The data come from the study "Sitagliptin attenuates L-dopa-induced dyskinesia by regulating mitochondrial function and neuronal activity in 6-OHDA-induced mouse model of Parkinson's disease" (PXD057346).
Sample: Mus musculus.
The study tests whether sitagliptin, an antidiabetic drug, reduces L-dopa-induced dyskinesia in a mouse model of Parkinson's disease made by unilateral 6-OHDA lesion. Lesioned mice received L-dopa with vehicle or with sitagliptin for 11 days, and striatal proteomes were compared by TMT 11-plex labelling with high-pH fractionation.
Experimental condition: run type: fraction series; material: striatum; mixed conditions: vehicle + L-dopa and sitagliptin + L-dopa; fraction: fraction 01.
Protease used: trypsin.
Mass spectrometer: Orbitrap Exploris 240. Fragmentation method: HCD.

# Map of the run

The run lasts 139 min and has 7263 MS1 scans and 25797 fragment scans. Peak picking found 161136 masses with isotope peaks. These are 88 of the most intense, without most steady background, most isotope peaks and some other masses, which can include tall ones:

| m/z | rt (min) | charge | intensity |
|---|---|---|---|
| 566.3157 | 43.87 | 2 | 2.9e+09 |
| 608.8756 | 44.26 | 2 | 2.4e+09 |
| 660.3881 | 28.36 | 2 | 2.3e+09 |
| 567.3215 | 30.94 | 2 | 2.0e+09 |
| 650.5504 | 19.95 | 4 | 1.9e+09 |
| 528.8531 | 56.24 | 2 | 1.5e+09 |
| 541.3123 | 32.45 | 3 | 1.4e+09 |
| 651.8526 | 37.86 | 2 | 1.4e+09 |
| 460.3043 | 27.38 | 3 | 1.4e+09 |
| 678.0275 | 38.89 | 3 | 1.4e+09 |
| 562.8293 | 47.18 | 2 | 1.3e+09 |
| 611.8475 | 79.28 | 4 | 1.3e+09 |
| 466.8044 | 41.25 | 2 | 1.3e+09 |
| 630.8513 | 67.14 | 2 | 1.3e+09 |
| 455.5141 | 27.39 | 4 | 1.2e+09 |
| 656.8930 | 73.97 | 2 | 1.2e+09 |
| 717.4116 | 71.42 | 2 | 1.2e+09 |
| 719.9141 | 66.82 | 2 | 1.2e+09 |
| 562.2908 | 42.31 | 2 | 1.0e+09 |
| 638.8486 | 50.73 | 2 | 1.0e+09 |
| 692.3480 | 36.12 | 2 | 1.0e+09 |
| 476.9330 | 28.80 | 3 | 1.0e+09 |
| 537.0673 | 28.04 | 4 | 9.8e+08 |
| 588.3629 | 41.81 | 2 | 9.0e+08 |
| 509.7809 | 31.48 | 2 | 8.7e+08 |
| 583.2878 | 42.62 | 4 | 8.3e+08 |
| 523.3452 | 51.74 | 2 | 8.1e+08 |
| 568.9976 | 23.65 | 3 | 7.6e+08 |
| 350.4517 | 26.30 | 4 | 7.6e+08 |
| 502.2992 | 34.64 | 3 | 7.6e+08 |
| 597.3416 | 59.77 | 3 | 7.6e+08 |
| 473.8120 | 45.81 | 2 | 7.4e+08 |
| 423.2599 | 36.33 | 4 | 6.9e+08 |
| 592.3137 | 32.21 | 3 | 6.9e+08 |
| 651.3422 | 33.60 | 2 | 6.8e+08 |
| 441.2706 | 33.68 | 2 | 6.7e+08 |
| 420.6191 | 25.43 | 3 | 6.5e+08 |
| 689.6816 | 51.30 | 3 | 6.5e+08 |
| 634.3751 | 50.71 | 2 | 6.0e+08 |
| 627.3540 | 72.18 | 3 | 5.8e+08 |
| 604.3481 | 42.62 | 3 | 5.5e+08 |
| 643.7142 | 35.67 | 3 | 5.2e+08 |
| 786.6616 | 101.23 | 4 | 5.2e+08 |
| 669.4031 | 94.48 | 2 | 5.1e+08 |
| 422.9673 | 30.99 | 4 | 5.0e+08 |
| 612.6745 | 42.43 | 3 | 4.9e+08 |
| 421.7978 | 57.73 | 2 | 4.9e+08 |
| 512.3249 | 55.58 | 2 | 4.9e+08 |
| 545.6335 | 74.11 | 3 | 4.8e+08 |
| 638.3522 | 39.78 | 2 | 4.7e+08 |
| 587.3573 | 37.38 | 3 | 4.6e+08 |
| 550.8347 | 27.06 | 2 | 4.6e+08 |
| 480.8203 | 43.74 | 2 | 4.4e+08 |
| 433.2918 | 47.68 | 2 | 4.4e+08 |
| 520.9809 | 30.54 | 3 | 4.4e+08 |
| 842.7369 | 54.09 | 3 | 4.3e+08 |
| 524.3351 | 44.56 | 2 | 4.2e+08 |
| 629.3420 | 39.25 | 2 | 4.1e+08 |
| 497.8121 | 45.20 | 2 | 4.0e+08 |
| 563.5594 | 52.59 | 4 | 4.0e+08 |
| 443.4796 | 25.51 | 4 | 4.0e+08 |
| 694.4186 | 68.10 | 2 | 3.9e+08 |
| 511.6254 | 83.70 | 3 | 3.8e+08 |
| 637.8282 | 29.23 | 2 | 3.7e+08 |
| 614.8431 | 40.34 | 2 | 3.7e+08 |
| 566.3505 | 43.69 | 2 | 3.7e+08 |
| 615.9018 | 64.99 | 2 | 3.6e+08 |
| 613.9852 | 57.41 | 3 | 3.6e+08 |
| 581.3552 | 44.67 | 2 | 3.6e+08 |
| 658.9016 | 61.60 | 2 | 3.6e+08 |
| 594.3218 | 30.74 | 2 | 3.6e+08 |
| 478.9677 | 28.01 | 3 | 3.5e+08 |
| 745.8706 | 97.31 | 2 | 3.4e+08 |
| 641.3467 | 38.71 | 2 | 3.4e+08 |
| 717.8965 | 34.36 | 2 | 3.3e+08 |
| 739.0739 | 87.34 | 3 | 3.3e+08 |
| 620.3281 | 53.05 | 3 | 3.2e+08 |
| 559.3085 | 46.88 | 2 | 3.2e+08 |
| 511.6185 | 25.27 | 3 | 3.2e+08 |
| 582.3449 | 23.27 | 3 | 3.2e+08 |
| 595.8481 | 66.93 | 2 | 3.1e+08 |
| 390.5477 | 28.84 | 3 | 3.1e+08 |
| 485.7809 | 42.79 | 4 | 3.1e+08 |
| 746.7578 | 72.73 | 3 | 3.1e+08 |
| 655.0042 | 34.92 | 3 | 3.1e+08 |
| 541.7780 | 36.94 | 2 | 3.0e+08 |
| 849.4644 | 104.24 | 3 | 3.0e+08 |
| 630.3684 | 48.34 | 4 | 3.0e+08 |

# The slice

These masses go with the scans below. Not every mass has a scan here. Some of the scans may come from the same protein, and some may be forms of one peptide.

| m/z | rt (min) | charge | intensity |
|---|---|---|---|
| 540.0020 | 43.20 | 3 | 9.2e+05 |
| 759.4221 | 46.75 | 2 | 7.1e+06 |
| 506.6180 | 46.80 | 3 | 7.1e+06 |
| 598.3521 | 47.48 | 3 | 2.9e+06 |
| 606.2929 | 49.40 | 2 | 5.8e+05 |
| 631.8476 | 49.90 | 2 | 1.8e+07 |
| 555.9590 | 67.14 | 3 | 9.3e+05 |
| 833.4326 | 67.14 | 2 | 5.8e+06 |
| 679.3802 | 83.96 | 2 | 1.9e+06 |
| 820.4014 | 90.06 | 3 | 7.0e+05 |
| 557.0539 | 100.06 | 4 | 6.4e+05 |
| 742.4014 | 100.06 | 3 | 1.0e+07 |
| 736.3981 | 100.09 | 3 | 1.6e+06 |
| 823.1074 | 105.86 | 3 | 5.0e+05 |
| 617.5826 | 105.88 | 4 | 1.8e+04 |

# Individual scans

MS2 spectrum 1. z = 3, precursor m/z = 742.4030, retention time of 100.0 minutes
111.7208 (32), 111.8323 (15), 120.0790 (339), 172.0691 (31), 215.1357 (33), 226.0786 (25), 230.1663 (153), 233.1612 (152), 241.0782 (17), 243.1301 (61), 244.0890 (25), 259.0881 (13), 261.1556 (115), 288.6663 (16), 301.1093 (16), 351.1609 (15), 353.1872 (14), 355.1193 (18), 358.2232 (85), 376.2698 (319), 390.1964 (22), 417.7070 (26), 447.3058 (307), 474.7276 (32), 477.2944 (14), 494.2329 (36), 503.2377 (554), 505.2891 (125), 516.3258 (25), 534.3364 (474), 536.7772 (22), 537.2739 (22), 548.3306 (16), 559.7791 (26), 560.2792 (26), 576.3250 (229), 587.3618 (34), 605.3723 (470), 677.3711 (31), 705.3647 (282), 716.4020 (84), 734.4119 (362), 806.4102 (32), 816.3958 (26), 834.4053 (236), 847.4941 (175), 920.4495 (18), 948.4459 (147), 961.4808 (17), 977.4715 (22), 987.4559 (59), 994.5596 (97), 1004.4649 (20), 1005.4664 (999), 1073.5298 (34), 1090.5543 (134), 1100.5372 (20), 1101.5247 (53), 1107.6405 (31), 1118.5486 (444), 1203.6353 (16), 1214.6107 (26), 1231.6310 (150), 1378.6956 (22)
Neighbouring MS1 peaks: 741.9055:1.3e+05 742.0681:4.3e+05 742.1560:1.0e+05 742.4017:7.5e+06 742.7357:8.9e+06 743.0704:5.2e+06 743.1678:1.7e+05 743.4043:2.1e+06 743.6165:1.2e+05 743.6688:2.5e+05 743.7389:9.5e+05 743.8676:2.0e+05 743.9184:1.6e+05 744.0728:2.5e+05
Likeliest peptide: (tmt)-QFAEENGLLFLEASAK(tmt) [99%]
From: Ras-related protein Rab-14 (Rab14, Q91V41)
Peak annotations: 376.2698 = y1+; 447.3058 = y2+; 534.3364 = y3+; 605.3723 = y4+; 734.4119 = y5+; 847.4941 = y6+; 994.5596 = y7+; 1107.6405 = y8+; 358.2232 = b1+; 505.2891 = b2+; 576.3250 = b3+; 705.3647 = b4+; 834.4053 = b5+; 948.4459 = b6+; 1005.4664 = b7+; 1118.5486 = b8+; 1231.6310 = b9+; 1378.6956 = b10+; 516.3258 = y3-H2O+; 587.3618 = y4-H2O+; 716.4020 = y5-H2O+; 816.3958 = b5-H2O+; 987.4559 = b7-H2O+; 1100.5372 = b8-H2O+; 1101.5247 = b8-NH3+; 1214.6107 = b9-NH3+; 477.2944 = a2+; 548.3306 = a3+; 677.3711 = a4+; 806.4102 = a5+; 920.4495 = a6+; 977.4715 = a7+; 1090.5543 = a8+; 1203.6353 = a9+; 172.0691 = internal NG; 215.1357 = internal LE-CO; 226.0786 = internal EN-H2O; 233.1612 = internal LF-CO; 241.0782 = internal EE-H2O; 243.1301 = internal LE; 244.0890 = internal EN; 259.0881 = internal EE; 261.1556 = internal LF; 301.1093 = internal ENG; 390.1964 = internal FLE; 120.0790 = Imm-F; 230.1663 = tag ion

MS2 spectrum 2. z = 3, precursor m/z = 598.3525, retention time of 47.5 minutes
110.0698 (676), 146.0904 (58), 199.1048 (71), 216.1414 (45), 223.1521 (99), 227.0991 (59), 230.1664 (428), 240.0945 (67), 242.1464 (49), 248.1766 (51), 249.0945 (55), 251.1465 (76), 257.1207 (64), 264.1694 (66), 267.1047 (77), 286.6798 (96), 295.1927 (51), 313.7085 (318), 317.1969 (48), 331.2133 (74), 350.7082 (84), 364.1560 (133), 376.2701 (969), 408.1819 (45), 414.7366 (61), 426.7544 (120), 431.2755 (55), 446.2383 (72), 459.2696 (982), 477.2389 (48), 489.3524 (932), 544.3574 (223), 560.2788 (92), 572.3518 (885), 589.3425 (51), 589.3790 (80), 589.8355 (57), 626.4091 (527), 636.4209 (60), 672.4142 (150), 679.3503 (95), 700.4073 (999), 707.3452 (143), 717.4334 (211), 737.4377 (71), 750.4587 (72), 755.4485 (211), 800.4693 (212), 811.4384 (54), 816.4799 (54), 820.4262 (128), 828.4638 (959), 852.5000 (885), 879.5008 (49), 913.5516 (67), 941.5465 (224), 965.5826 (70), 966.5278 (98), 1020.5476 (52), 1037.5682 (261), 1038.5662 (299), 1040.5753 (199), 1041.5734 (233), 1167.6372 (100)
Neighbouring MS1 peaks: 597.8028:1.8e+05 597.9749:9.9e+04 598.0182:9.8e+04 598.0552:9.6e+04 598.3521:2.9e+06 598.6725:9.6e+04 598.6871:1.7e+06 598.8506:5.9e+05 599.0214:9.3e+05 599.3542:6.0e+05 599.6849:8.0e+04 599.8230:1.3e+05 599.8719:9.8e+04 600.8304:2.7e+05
Likeliest peptide: (tmt)-TQIQQLPEHIK(tmt) [99%]
From: Small ribosomal subunit protein uS10m (Mrps10, Q80ZK0)
Peak annotations: 376.2701 = y1+; 489.3524 = y2+; 626.4091 = y3+; 313.7085 = y3++; 755.4485 = y4+; 852.5000 = y5+; 426.7544 = y5++; 965.5826 = y6+; 331.2133 = b1+; 459.2696 = b2+; 572.3518 = b3+; 700.4073 = b4+; 828.4638 = b5+; 941.5465 = b6+; 1167.6372 = b8+; 737.4377 = y4-H2O+; 811.4384 = b5-NH3+; 431.2755 = a2+; 544.3574 = a3+; 672.4142 = a4+; 800.4693 = a5+; 913.5516 = a6+; 199.1048 = internal PE-CO; 223.1521 = internal HI-CO; 227.0991 = internal PE; 242.1464 = internal QI; 249.0945 = internal EH-H2O; 251.1465 = internal HI; 257.1207 = internal QQ; 267.1047 = internal EH; 364.1560 = internal PEH; 477.2389 = internal LPEH; 110.0698 = Imm-H; 230.1664 = tag ion

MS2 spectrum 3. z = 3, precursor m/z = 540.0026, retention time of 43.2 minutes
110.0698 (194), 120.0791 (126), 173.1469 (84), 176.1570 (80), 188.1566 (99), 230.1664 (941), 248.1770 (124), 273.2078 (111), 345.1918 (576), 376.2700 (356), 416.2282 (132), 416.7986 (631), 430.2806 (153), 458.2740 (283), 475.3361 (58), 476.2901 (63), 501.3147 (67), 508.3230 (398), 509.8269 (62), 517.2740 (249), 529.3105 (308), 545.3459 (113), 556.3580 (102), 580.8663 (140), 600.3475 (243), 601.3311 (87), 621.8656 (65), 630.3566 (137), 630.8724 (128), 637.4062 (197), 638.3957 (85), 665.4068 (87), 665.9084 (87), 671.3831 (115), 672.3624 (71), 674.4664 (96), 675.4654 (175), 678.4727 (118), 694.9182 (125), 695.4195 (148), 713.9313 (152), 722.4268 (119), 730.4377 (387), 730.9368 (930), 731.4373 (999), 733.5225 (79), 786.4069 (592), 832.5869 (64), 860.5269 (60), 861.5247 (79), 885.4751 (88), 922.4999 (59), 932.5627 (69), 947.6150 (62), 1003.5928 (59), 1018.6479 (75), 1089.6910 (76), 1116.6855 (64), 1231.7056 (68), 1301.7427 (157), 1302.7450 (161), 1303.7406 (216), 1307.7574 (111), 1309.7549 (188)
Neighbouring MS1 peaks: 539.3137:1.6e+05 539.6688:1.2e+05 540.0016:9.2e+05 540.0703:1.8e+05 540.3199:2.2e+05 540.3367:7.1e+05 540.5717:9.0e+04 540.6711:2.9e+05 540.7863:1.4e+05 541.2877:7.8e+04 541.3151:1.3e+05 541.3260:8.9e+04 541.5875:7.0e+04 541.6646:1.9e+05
Likeliest peptide: (tmt)-DLAAADVK(tmt)K(tmt) [99%]
From: Synaptotagmin-like protein 2 (Sytl2, Q99N50)
Peak annotations: 376.2700 = y1+; 733.5225 = y2+; 832.5869 = y3+; 416.7986 = y3++; 947.6150 = y4+; 1018.6479 = y5+; 509.8269 = y5++; 1089.6910 = y6+; 545.3459 = y6++; 580.8663 = y7++; 637.4062 = y8++; 345.1918 = b1+; 458.2740 = b2+; 529.3105 = b3+; 600.3475 = b4+; 671.3831 = b5+; 786.4069 = b6+; 885.4751 = b7+; 621.8656 = b8++; 430.2806 = a2+; 501.3147 = a3+; 230.1664 = tag ion

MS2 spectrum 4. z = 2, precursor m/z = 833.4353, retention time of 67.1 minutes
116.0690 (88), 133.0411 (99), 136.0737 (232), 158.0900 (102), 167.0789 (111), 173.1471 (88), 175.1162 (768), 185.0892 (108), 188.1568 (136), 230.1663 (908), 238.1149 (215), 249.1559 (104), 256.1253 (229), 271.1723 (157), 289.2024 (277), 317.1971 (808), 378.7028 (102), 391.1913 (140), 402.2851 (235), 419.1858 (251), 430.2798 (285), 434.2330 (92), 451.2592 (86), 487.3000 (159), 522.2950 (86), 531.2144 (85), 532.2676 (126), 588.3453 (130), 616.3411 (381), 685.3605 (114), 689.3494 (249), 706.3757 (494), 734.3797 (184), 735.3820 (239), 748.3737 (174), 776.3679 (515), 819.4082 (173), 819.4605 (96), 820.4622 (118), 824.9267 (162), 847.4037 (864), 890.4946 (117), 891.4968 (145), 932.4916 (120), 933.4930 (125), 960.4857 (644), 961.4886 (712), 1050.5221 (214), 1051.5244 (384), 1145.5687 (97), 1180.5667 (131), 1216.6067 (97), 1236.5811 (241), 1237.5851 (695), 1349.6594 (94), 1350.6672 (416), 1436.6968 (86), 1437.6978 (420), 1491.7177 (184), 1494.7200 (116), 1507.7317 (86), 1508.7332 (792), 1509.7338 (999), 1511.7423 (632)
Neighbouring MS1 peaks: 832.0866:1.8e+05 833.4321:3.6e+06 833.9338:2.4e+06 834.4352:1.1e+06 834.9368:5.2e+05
Likeliest peptide: (tmt)-SIGEC(cam)ALPSAYIR [99%]
From: Garnl1 protein (Ralgapa1, B7ZNA3)
Peak annotations: 175.1162 = y1+; 451.2592 = y3+; 522.2950 = y4+; 706.3757 = y6+; 819.4605 = y7+; 890.4946 = y8+; 1050.5221 = y9+; 1236.5811 = y11+; 1349.6594 = y12+; 317.1971 = b1+; 430.2798 = b2+; 487.3000 = b3+; 616.3411 = b4+; 776.3679 = b5+; 847.4037 = b6+; 960.4857 = b7+; 158.0900 = y1-NH3+; 271.1723 = y2-NH3+; 434.2330 = y3-NH3+; 689.3494 = y6-NH3+; 289.2024 = a1+; 402.2851 = a2+; 588.3453 = a4+; 748.3737 = a5+; 819.4082 = a6+; 932.4916 = a7+; 167.0789 = internal PS-H2O; 185.0892 = internal PS; 238.1149 = internal PSA-H2O; 256.1253 = internal PSA; 419.1858 = internal PSAY; 532.2676 = internal PSAYI; 133.0411 = Imm-C(cam); 136.0737 = Imm-Y; 230.1663 = tag ion; 933.4930 = a7+ isotope; 961.4886 = b7+ isotope

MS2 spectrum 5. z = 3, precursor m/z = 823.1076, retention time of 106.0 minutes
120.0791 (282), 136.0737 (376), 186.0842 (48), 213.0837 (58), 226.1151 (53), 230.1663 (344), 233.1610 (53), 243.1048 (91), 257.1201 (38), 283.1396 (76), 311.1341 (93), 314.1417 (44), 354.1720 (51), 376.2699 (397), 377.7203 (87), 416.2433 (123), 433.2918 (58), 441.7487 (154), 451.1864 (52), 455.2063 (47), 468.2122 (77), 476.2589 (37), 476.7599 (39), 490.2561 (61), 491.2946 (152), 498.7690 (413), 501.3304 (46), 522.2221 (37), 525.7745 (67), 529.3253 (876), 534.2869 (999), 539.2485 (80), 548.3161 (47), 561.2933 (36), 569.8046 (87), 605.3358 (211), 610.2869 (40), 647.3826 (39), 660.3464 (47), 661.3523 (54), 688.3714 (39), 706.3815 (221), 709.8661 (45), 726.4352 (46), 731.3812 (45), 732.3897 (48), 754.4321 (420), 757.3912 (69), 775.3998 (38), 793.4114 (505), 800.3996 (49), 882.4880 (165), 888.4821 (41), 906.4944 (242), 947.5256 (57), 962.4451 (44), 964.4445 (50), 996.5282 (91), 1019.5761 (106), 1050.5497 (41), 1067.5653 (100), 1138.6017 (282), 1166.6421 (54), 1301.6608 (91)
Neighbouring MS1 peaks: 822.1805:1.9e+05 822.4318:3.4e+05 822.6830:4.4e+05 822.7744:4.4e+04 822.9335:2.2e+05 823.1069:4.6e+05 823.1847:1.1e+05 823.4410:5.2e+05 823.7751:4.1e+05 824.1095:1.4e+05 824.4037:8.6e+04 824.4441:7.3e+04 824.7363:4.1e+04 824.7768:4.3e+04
Likeliest peptide: (tmt)-WLPQQNAAYFLLSTNDK(tmt) [99%]
From: Serine/threonine-protein phosphatase 2A 55 kDa regulatory subunit B beta isoform (Ppp2r2b, Q6ZWR4)
Peak annotations: 376.2699 = y1+; 491.2946 = y2+; 605.3358 = y3+; 706.3815 = y4+; 793.4114 = y5+; 906.4944 = y6+; 1019.5761 = y7+; 1166.6421 = y8+; 416.2433 = b1+; 529.3253 = b2+; 754.4321 = b4+; 882.4880 = b5+; 996.5282 = b6+; 1067.5653 = b7+; 1138.6017 = b8+; 1301.6608 = b9+; 688.3714 = y4-H2O+; 775.3998 = y5-H2O+; 888.4821 = y6-H2O+; 501.3304 = a2+; 726.4352 = a4+; 186.0842 = internal NA; 226.1151 = internal PQ; 243.1048 = internal QN; 257.1201 = internal QQ; 283.1396 = internal YF-CO; 311.1341 = internal YF; 314.1417 = internal QNA; 354.1720 = internal PQQ; 468.2122 = internal PQQN; 539.2485 = internal PQQNA; 610.2869 = internal PQQNAA; 120.0791 = Imm-F; 136.0737 = Imm-Y; 230.1663 = tag ion

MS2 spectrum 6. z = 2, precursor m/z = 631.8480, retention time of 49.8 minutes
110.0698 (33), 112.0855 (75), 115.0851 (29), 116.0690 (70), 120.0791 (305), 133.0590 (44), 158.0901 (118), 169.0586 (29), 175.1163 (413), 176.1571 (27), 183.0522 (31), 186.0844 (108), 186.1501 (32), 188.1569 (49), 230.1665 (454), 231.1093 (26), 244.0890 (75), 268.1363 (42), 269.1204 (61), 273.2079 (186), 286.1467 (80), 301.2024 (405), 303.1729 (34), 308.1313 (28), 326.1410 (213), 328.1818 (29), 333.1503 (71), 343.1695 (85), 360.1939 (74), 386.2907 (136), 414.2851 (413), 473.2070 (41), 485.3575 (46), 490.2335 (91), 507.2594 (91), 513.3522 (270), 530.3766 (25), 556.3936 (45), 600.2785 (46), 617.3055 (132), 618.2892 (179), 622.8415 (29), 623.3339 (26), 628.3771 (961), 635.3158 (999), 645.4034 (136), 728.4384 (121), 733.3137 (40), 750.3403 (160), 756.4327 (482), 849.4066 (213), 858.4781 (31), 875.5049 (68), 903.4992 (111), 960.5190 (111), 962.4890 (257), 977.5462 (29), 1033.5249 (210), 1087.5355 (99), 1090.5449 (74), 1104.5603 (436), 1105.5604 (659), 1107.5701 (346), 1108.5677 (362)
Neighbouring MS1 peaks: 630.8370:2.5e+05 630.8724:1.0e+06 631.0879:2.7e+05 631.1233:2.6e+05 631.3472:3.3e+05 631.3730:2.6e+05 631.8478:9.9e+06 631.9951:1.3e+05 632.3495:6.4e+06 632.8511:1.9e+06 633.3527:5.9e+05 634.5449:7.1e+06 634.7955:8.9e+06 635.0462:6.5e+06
Likeliest peptide: (tmt)-AIVDQFGQR [99%]
From: Rab proteins geranylgeranyltransferase component A 1 (Chm, Q9QXG2)
Peak annotations: 175.1163 = y1+; 303.1729 = y2+; 360.1939 = y3+; 507.2594 = y4+; 635.3158 = y5+; 750.3403 = y6+; 849.4066 = y7+; 962.4890 = y8+; 301.2024 = b1+; 414.2851 = b2+; 513.3522 = b3+; 628.3771 = b4+; 756.4327 = b5+; 903.4992 = b6+; 960.5190 = b7+; 158.0901 = y1-NH3+; 286.1467 = y2-NH3+; 343.1695 = y3-NH3+; 490.2335 = y4-NH3+; 618.2892 = y5-NH3+; 733.3137 = y6-NH3+; 273.2079 = a1+; 386.2907 = a2+; 485.3575 = a3+; 728.4384 = a5+; 875.5049 = a6+; 622.8415 = precursor-H2O++; 623.3339 = precursor-NH3++; 186.0844 = internal GQ; 244.0890 = internal DQ; 328.1818 = internal IVD; 333.1503 = internal QFG; 112.0855 = Imm-R-NH3; 120.0791 = Imm-F; 230.1665 = tag ion

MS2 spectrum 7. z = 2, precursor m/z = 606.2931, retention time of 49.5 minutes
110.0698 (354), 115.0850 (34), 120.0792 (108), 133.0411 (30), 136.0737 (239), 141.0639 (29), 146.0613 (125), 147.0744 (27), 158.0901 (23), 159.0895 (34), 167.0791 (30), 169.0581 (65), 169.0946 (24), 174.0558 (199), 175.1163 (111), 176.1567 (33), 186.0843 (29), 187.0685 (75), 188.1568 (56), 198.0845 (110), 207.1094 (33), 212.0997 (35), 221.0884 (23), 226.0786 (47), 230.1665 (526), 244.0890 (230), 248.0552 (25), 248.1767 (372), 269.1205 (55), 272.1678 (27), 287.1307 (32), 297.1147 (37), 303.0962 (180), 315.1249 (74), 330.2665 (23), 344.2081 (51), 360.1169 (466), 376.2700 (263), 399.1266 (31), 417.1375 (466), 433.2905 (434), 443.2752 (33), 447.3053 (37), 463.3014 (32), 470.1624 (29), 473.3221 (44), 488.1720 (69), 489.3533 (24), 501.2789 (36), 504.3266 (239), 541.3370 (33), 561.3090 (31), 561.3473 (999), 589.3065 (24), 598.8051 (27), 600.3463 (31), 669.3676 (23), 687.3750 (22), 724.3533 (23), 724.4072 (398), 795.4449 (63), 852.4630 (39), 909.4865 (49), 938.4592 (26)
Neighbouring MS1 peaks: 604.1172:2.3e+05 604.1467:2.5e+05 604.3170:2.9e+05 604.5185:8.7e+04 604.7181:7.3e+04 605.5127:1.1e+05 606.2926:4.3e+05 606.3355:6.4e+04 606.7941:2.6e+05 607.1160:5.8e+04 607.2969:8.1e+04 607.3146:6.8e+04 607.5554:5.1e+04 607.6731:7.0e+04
Likeliest peptide: (ac)-MEGGAYGAGK(tmt) [99%]
From: Synaptogyrin-1 (Syngr1, O55100)
Peak annotations: 376.2700 = y1+; 433.2905 = y2+; 504.3266 = y3+; 561.3473 = y4+; 724.4072 = y5+; 795.4449 = y6+; 852.4630 = y7+; 909.4865 = y8+; 174.0558 = b1+; 303.0962 = b2+; 360.1169 = b3+; 417.1375 = b4+; 488.1720 = b5+; 399.1266 = b4-H2O+; 470.1624 = b5-H2O+; 146.0613 = a1+; 169.0581 = internal EG-H2O; 186.0843 = internal GGA; 187.0685 = internal EG; 221.0884 = internal YG; 226.0786 = internal EGG-H2O; 244.0890 = internal EGG; 315.1249 = internal EGGA; 136.0737 = Imm-Y; 230.1665 = tag ion

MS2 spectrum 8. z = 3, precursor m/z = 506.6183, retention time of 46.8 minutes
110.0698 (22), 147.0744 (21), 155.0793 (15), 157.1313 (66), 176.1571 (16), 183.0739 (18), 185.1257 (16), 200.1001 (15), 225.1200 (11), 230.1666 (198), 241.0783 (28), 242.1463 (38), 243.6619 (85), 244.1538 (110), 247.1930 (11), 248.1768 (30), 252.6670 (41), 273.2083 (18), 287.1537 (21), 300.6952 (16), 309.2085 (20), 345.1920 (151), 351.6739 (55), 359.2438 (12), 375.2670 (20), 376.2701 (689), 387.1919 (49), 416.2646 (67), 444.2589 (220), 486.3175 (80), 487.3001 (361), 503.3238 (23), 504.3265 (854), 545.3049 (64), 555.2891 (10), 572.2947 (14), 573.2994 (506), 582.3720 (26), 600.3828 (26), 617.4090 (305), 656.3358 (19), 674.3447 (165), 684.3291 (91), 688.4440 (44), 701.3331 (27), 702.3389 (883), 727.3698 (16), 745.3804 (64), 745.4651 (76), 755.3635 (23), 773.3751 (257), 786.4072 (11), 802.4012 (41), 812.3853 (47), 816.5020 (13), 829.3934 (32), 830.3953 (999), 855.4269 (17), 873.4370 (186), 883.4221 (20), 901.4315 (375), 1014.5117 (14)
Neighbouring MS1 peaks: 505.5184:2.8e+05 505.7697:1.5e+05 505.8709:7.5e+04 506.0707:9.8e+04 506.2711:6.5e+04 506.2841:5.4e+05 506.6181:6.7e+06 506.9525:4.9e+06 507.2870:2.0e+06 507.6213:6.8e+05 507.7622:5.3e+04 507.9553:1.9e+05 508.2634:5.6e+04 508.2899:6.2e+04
Likeliest peptide: (tmt)-DVEEAGALQK(tmt) [99%]
From: Rab proteins geranylgeranyltransferase component A 1 (Chm, Q9QXG2)
Peak annotations: 376.2701 = y1+; 504.3265 = y2+; 252.6670 = y2++; 617.4090 = y3+; 309.2085 = y3++; 688.4440 = y4+; 745.4651 = y5+; 816.5020 = y6+; 345.1920 = b1+; 444.2589 = b2+; 573.2994 = b3+; 702.3389 = b4+; 773.3751 = b5+; 830.3953 = b6+; 901.4315 = b7+; 1014.5117 = b8+; 359.2438 = y1-NH3+; 486.3175 = y2-H2O+; 487.3001 = y2-NH3+; 244.1538 = y2-NH3++; 600.3828 = y3-NH3+; 300.6952 = y3-NH3++; 555.2891 = b3-H2O+; 684.3291 = b4-H2O+; 755.3635 = b5-H2O+; 812.3853 = b6-H2O+; 883.4221 = b7-H2O+; 416.2646 = a2+; 545.3049 = a3+; 674.3447 = a4+; 745.3804 = a5+; 802.4012 = a6+; 873.4370 = a7+; 157.1313 = internal AL-CO; 185.1257 = internal AL; 200.1001 = internal AGA; 242.1463 = internal LQ; 230.1666 = tag ion

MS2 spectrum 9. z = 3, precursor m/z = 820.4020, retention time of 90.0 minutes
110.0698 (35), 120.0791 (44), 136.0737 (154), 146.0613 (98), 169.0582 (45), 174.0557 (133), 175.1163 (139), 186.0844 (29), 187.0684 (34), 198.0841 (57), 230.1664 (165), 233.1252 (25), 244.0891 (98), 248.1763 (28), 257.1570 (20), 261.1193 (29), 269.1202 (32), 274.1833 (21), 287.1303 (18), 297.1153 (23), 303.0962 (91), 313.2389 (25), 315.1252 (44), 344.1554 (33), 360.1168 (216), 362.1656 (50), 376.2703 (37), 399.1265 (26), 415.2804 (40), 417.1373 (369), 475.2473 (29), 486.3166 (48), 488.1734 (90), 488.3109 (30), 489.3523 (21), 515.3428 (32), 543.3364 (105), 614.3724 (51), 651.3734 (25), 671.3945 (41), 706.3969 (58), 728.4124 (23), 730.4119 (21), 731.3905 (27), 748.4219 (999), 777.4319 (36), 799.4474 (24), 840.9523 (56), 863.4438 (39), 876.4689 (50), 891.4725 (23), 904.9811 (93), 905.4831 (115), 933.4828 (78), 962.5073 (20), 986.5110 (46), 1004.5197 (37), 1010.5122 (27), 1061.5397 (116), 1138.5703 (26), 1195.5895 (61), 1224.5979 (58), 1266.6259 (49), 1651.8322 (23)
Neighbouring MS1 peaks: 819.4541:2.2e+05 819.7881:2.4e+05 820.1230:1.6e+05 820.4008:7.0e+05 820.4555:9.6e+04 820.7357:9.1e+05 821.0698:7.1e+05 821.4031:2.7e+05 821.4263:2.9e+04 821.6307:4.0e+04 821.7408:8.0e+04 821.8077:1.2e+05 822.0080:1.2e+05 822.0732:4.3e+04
Relative to scan 7, this peptide measures about 1247.61 Da heavier. The peaks in common include scan 7's b1+, b2+, b3+, b4+ and b5+.
Likeliest peptide: (ac)-MEGGAYGAGK(tmt)AGGAFDPYTLVR [99%]
From: Synaptogyrin-1 (Syngr1, O55100)
Peak annotations: 175.1163 = y1+; 274.1833 = y2+; 488.3109 = y4+; 651.3734 = y5+; 748.4219 = y6+; 863.4438 = y7+; 1010.5122 = y8+; 1138.5703 = y10+; 1195.5895 = y11+; 1266.6259 = y12+; 840.9523 = y14++; 876.4689 = y15++; 904.9811 = y16++; 986.5110 = y17++; 174.0557 = b1+; 303.0962 = b2+; 360.1168 = b3+; 417.1373 = b4+; 488.1734 = b5+; 257.1570 = y2-NH3+; 730.4119 = y6-H2O+; 731.3905 = y6-NH3+; 399.1265 = b4-H2O+; 146.0613 = a1+; 169.0582 = internal EG-H2O; 186.0844 = internal GGA; 187.0684 = internal EG; 233.1252 = internal PY-CO; 244.0891 = internal EGG; 261.1193 = internal PY; 315.1252 = internal EGGA; 344.1554 = internal PYT-H2O; 362.1656 = internal PYT; 415.2804 = internal GK(tmt); 475.2473 = internal PYTL; 486.3166 = internal AGK(tmt); 543.3364 = internal GAGK(tmt); 120.0791 = Imm-F; 136.0737 = Imm-Y; 230.1664 = tag ion; 905.4831 = y16++ isotope

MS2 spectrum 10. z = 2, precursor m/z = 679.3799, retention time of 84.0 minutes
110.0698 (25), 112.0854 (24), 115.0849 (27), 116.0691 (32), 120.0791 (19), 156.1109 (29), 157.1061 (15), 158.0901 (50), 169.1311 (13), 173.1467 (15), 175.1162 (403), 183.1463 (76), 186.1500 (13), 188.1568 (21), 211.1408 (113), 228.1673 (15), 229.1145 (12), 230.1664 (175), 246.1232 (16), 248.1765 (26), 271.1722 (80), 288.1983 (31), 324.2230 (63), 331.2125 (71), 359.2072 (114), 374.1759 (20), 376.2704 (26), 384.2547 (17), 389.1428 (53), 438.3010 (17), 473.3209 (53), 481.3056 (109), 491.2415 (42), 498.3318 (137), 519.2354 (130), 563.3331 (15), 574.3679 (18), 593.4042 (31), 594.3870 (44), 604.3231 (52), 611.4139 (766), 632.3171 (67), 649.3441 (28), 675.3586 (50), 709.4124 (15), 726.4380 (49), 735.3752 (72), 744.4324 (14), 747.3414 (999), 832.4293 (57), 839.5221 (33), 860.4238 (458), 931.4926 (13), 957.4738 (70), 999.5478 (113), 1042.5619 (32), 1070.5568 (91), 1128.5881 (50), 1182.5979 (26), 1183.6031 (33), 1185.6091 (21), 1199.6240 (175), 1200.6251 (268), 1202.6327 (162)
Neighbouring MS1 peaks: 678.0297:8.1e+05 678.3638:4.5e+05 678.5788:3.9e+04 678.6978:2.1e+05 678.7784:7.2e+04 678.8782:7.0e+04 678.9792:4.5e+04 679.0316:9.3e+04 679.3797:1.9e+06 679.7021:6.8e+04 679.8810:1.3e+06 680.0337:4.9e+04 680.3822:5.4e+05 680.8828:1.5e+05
Likeliest peptide: (tmt)-EC(cam)LDLPLLR [99%]
From: Synaptotagmin-like protein 2 (Sytl2, Q99N50)
Peak annotations: 175.1162 = y1+; 288.1983 = y2+; 498.3318 = y4+; 611.4139 = y5+; 726.4380 = y6+; 839.5221 = y7+; 999.5478 = y8+; 359.2072 = b1+; 519.2354 = b2+; 632.3171 = b3+; 747.3414 = b4+; 860.4238 = b5+; 957.4738 = b6+; 1070.5568 = b7+; 157.1061 = y1-H2O+; 158.0901 = y1-NH3+; 271.1722 = y2-NH3+; 384.2547 = y3-NH3+; 481.3056 = y4-NH3+; 594.3870 = y5-NH3+; 709.4124 = y6-NH3+; 331.2125 = a1+; 491.2415 = a2+; 604.3231 = a3+; 832.4293 = a5+; 1042.5619 = a7+; 183.1463 = internal LP-CO; 211.1408 = internal LP; 229.1145 = internal LD; 324.2230 = internal LPL; 389.1428 = internal C(cam)LD; 112.0854 = Imm-R-NH3; 230.1664 = tag ion

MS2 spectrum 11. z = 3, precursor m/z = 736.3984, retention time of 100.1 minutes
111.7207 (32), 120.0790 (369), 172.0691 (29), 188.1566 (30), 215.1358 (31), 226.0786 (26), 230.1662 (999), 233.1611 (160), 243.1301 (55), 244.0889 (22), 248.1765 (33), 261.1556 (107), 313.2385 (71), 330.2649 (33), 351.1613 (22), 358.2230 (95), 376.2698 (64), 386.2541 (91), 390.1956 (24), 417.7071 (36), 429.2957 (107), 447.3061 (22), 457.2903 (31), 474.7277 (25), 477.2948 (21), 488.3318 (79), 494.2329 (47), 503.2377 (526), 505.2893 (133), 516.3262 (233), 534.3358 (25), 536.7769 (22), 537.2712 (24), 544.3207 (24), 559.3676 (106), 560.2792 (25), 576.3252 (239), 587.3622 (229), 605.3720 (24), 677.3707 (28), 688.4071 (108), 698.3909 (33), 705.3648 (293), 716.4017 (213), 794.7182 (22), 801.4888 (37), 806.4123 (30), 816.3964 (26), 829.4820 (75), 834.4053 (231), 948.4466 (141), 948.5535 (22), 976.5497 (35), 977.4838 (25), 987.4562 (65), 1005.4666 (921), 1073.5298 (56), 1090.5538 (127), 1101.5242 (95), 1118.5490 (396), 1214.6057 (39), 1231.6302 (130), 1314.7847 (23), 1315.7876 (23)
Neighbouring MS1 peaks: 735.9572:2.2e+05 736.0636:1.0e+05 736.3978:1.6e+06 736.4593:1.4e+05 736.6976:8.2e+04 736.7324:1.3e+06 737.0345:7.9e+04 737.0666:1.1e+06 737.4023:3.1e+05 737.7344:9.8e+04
Likeliest peptide: unassigned

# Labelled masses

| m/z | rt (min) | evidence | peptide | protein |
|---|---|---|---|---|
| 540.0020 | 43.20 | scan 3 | (tmt)-DLAAADVK(tmt)K(tmt) | Sytl2 |
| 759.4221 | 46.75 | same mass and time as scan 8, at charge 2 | (tmt)-DVEEAGALQK(tmt) | Chm |
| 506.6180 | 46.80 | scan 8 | (tmt)-DVEEAGALQK(tmt) | Chm |
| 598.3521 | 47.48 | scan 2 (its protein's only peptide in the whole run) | (tmt)-TQIQQLPEHIK(tmt) | Mrps10 (rests on one peptide) |
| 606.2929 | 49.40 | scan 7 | (ac)-MEGGAYGAGK(tmt) | Syngr1 |
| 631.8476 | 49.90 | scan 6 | (tmt)-AIVDQFGQR | Chm |
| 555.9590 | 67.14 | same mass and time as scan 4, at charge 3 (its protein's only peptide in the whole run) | (tmt)-SIGEC(cam)ALPSAYIR | Ralgapa1 (rests on one peptide) |
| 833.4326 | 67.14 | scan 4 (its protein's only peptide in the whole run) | (tmt)-SIGEC(cam)ALPSAYIR | Ralgapa1 (rests on one peptide) |
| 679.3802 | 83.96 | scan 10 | (tmt)-EC(cam)LDLPLLR | Sytl2 |
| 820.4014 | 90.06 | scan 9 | (ac)-MEGGAYGAGK(tmt)AGGAFDPYTLVR | Syngr1 |
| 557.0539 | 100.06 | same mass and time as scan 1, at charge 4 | (tmt)-QFAEENGLLFLEASAK(tmt) | Rab14 |
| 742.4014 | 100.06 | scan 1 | (tmt)-QFAEENGLLFLEASAK(tmt) | Rab14 |
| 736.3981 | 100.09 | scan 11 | unknown | - |
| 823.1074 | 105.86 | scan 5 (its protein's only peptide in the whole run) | (tmt)-WLPQQNAAYFLLSTNDK(tmt) | Ppp2r2b (rests on one peptide) |
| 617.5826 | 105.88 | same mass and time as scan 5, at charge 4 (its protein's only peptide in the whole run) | (tmt)-WLPQQNAAYFLLSTNDK(tmt) | Ppp2r2b (rests on one peptide) |

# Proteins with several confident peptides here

- Scans 3 and 10: 2 peptides of Synaptotagmin-like protein 2 (Sytl2, Q99N50). These scans cover residues 670-678 and 816-824 of its 950 residues.
- Scans 6 and 8: 2 peptides of Rab proteins geranylgeranyltransferase component A 1 (Chm, Q9QXG2). These scans cover residues 111-120 and 430-438 of its 665 residues.
- Scans 7 and 9: 2 peptides of Synaptogyrin-1 (Syngr1, O55100). These scans cover residues 1-22 of its 234 residues.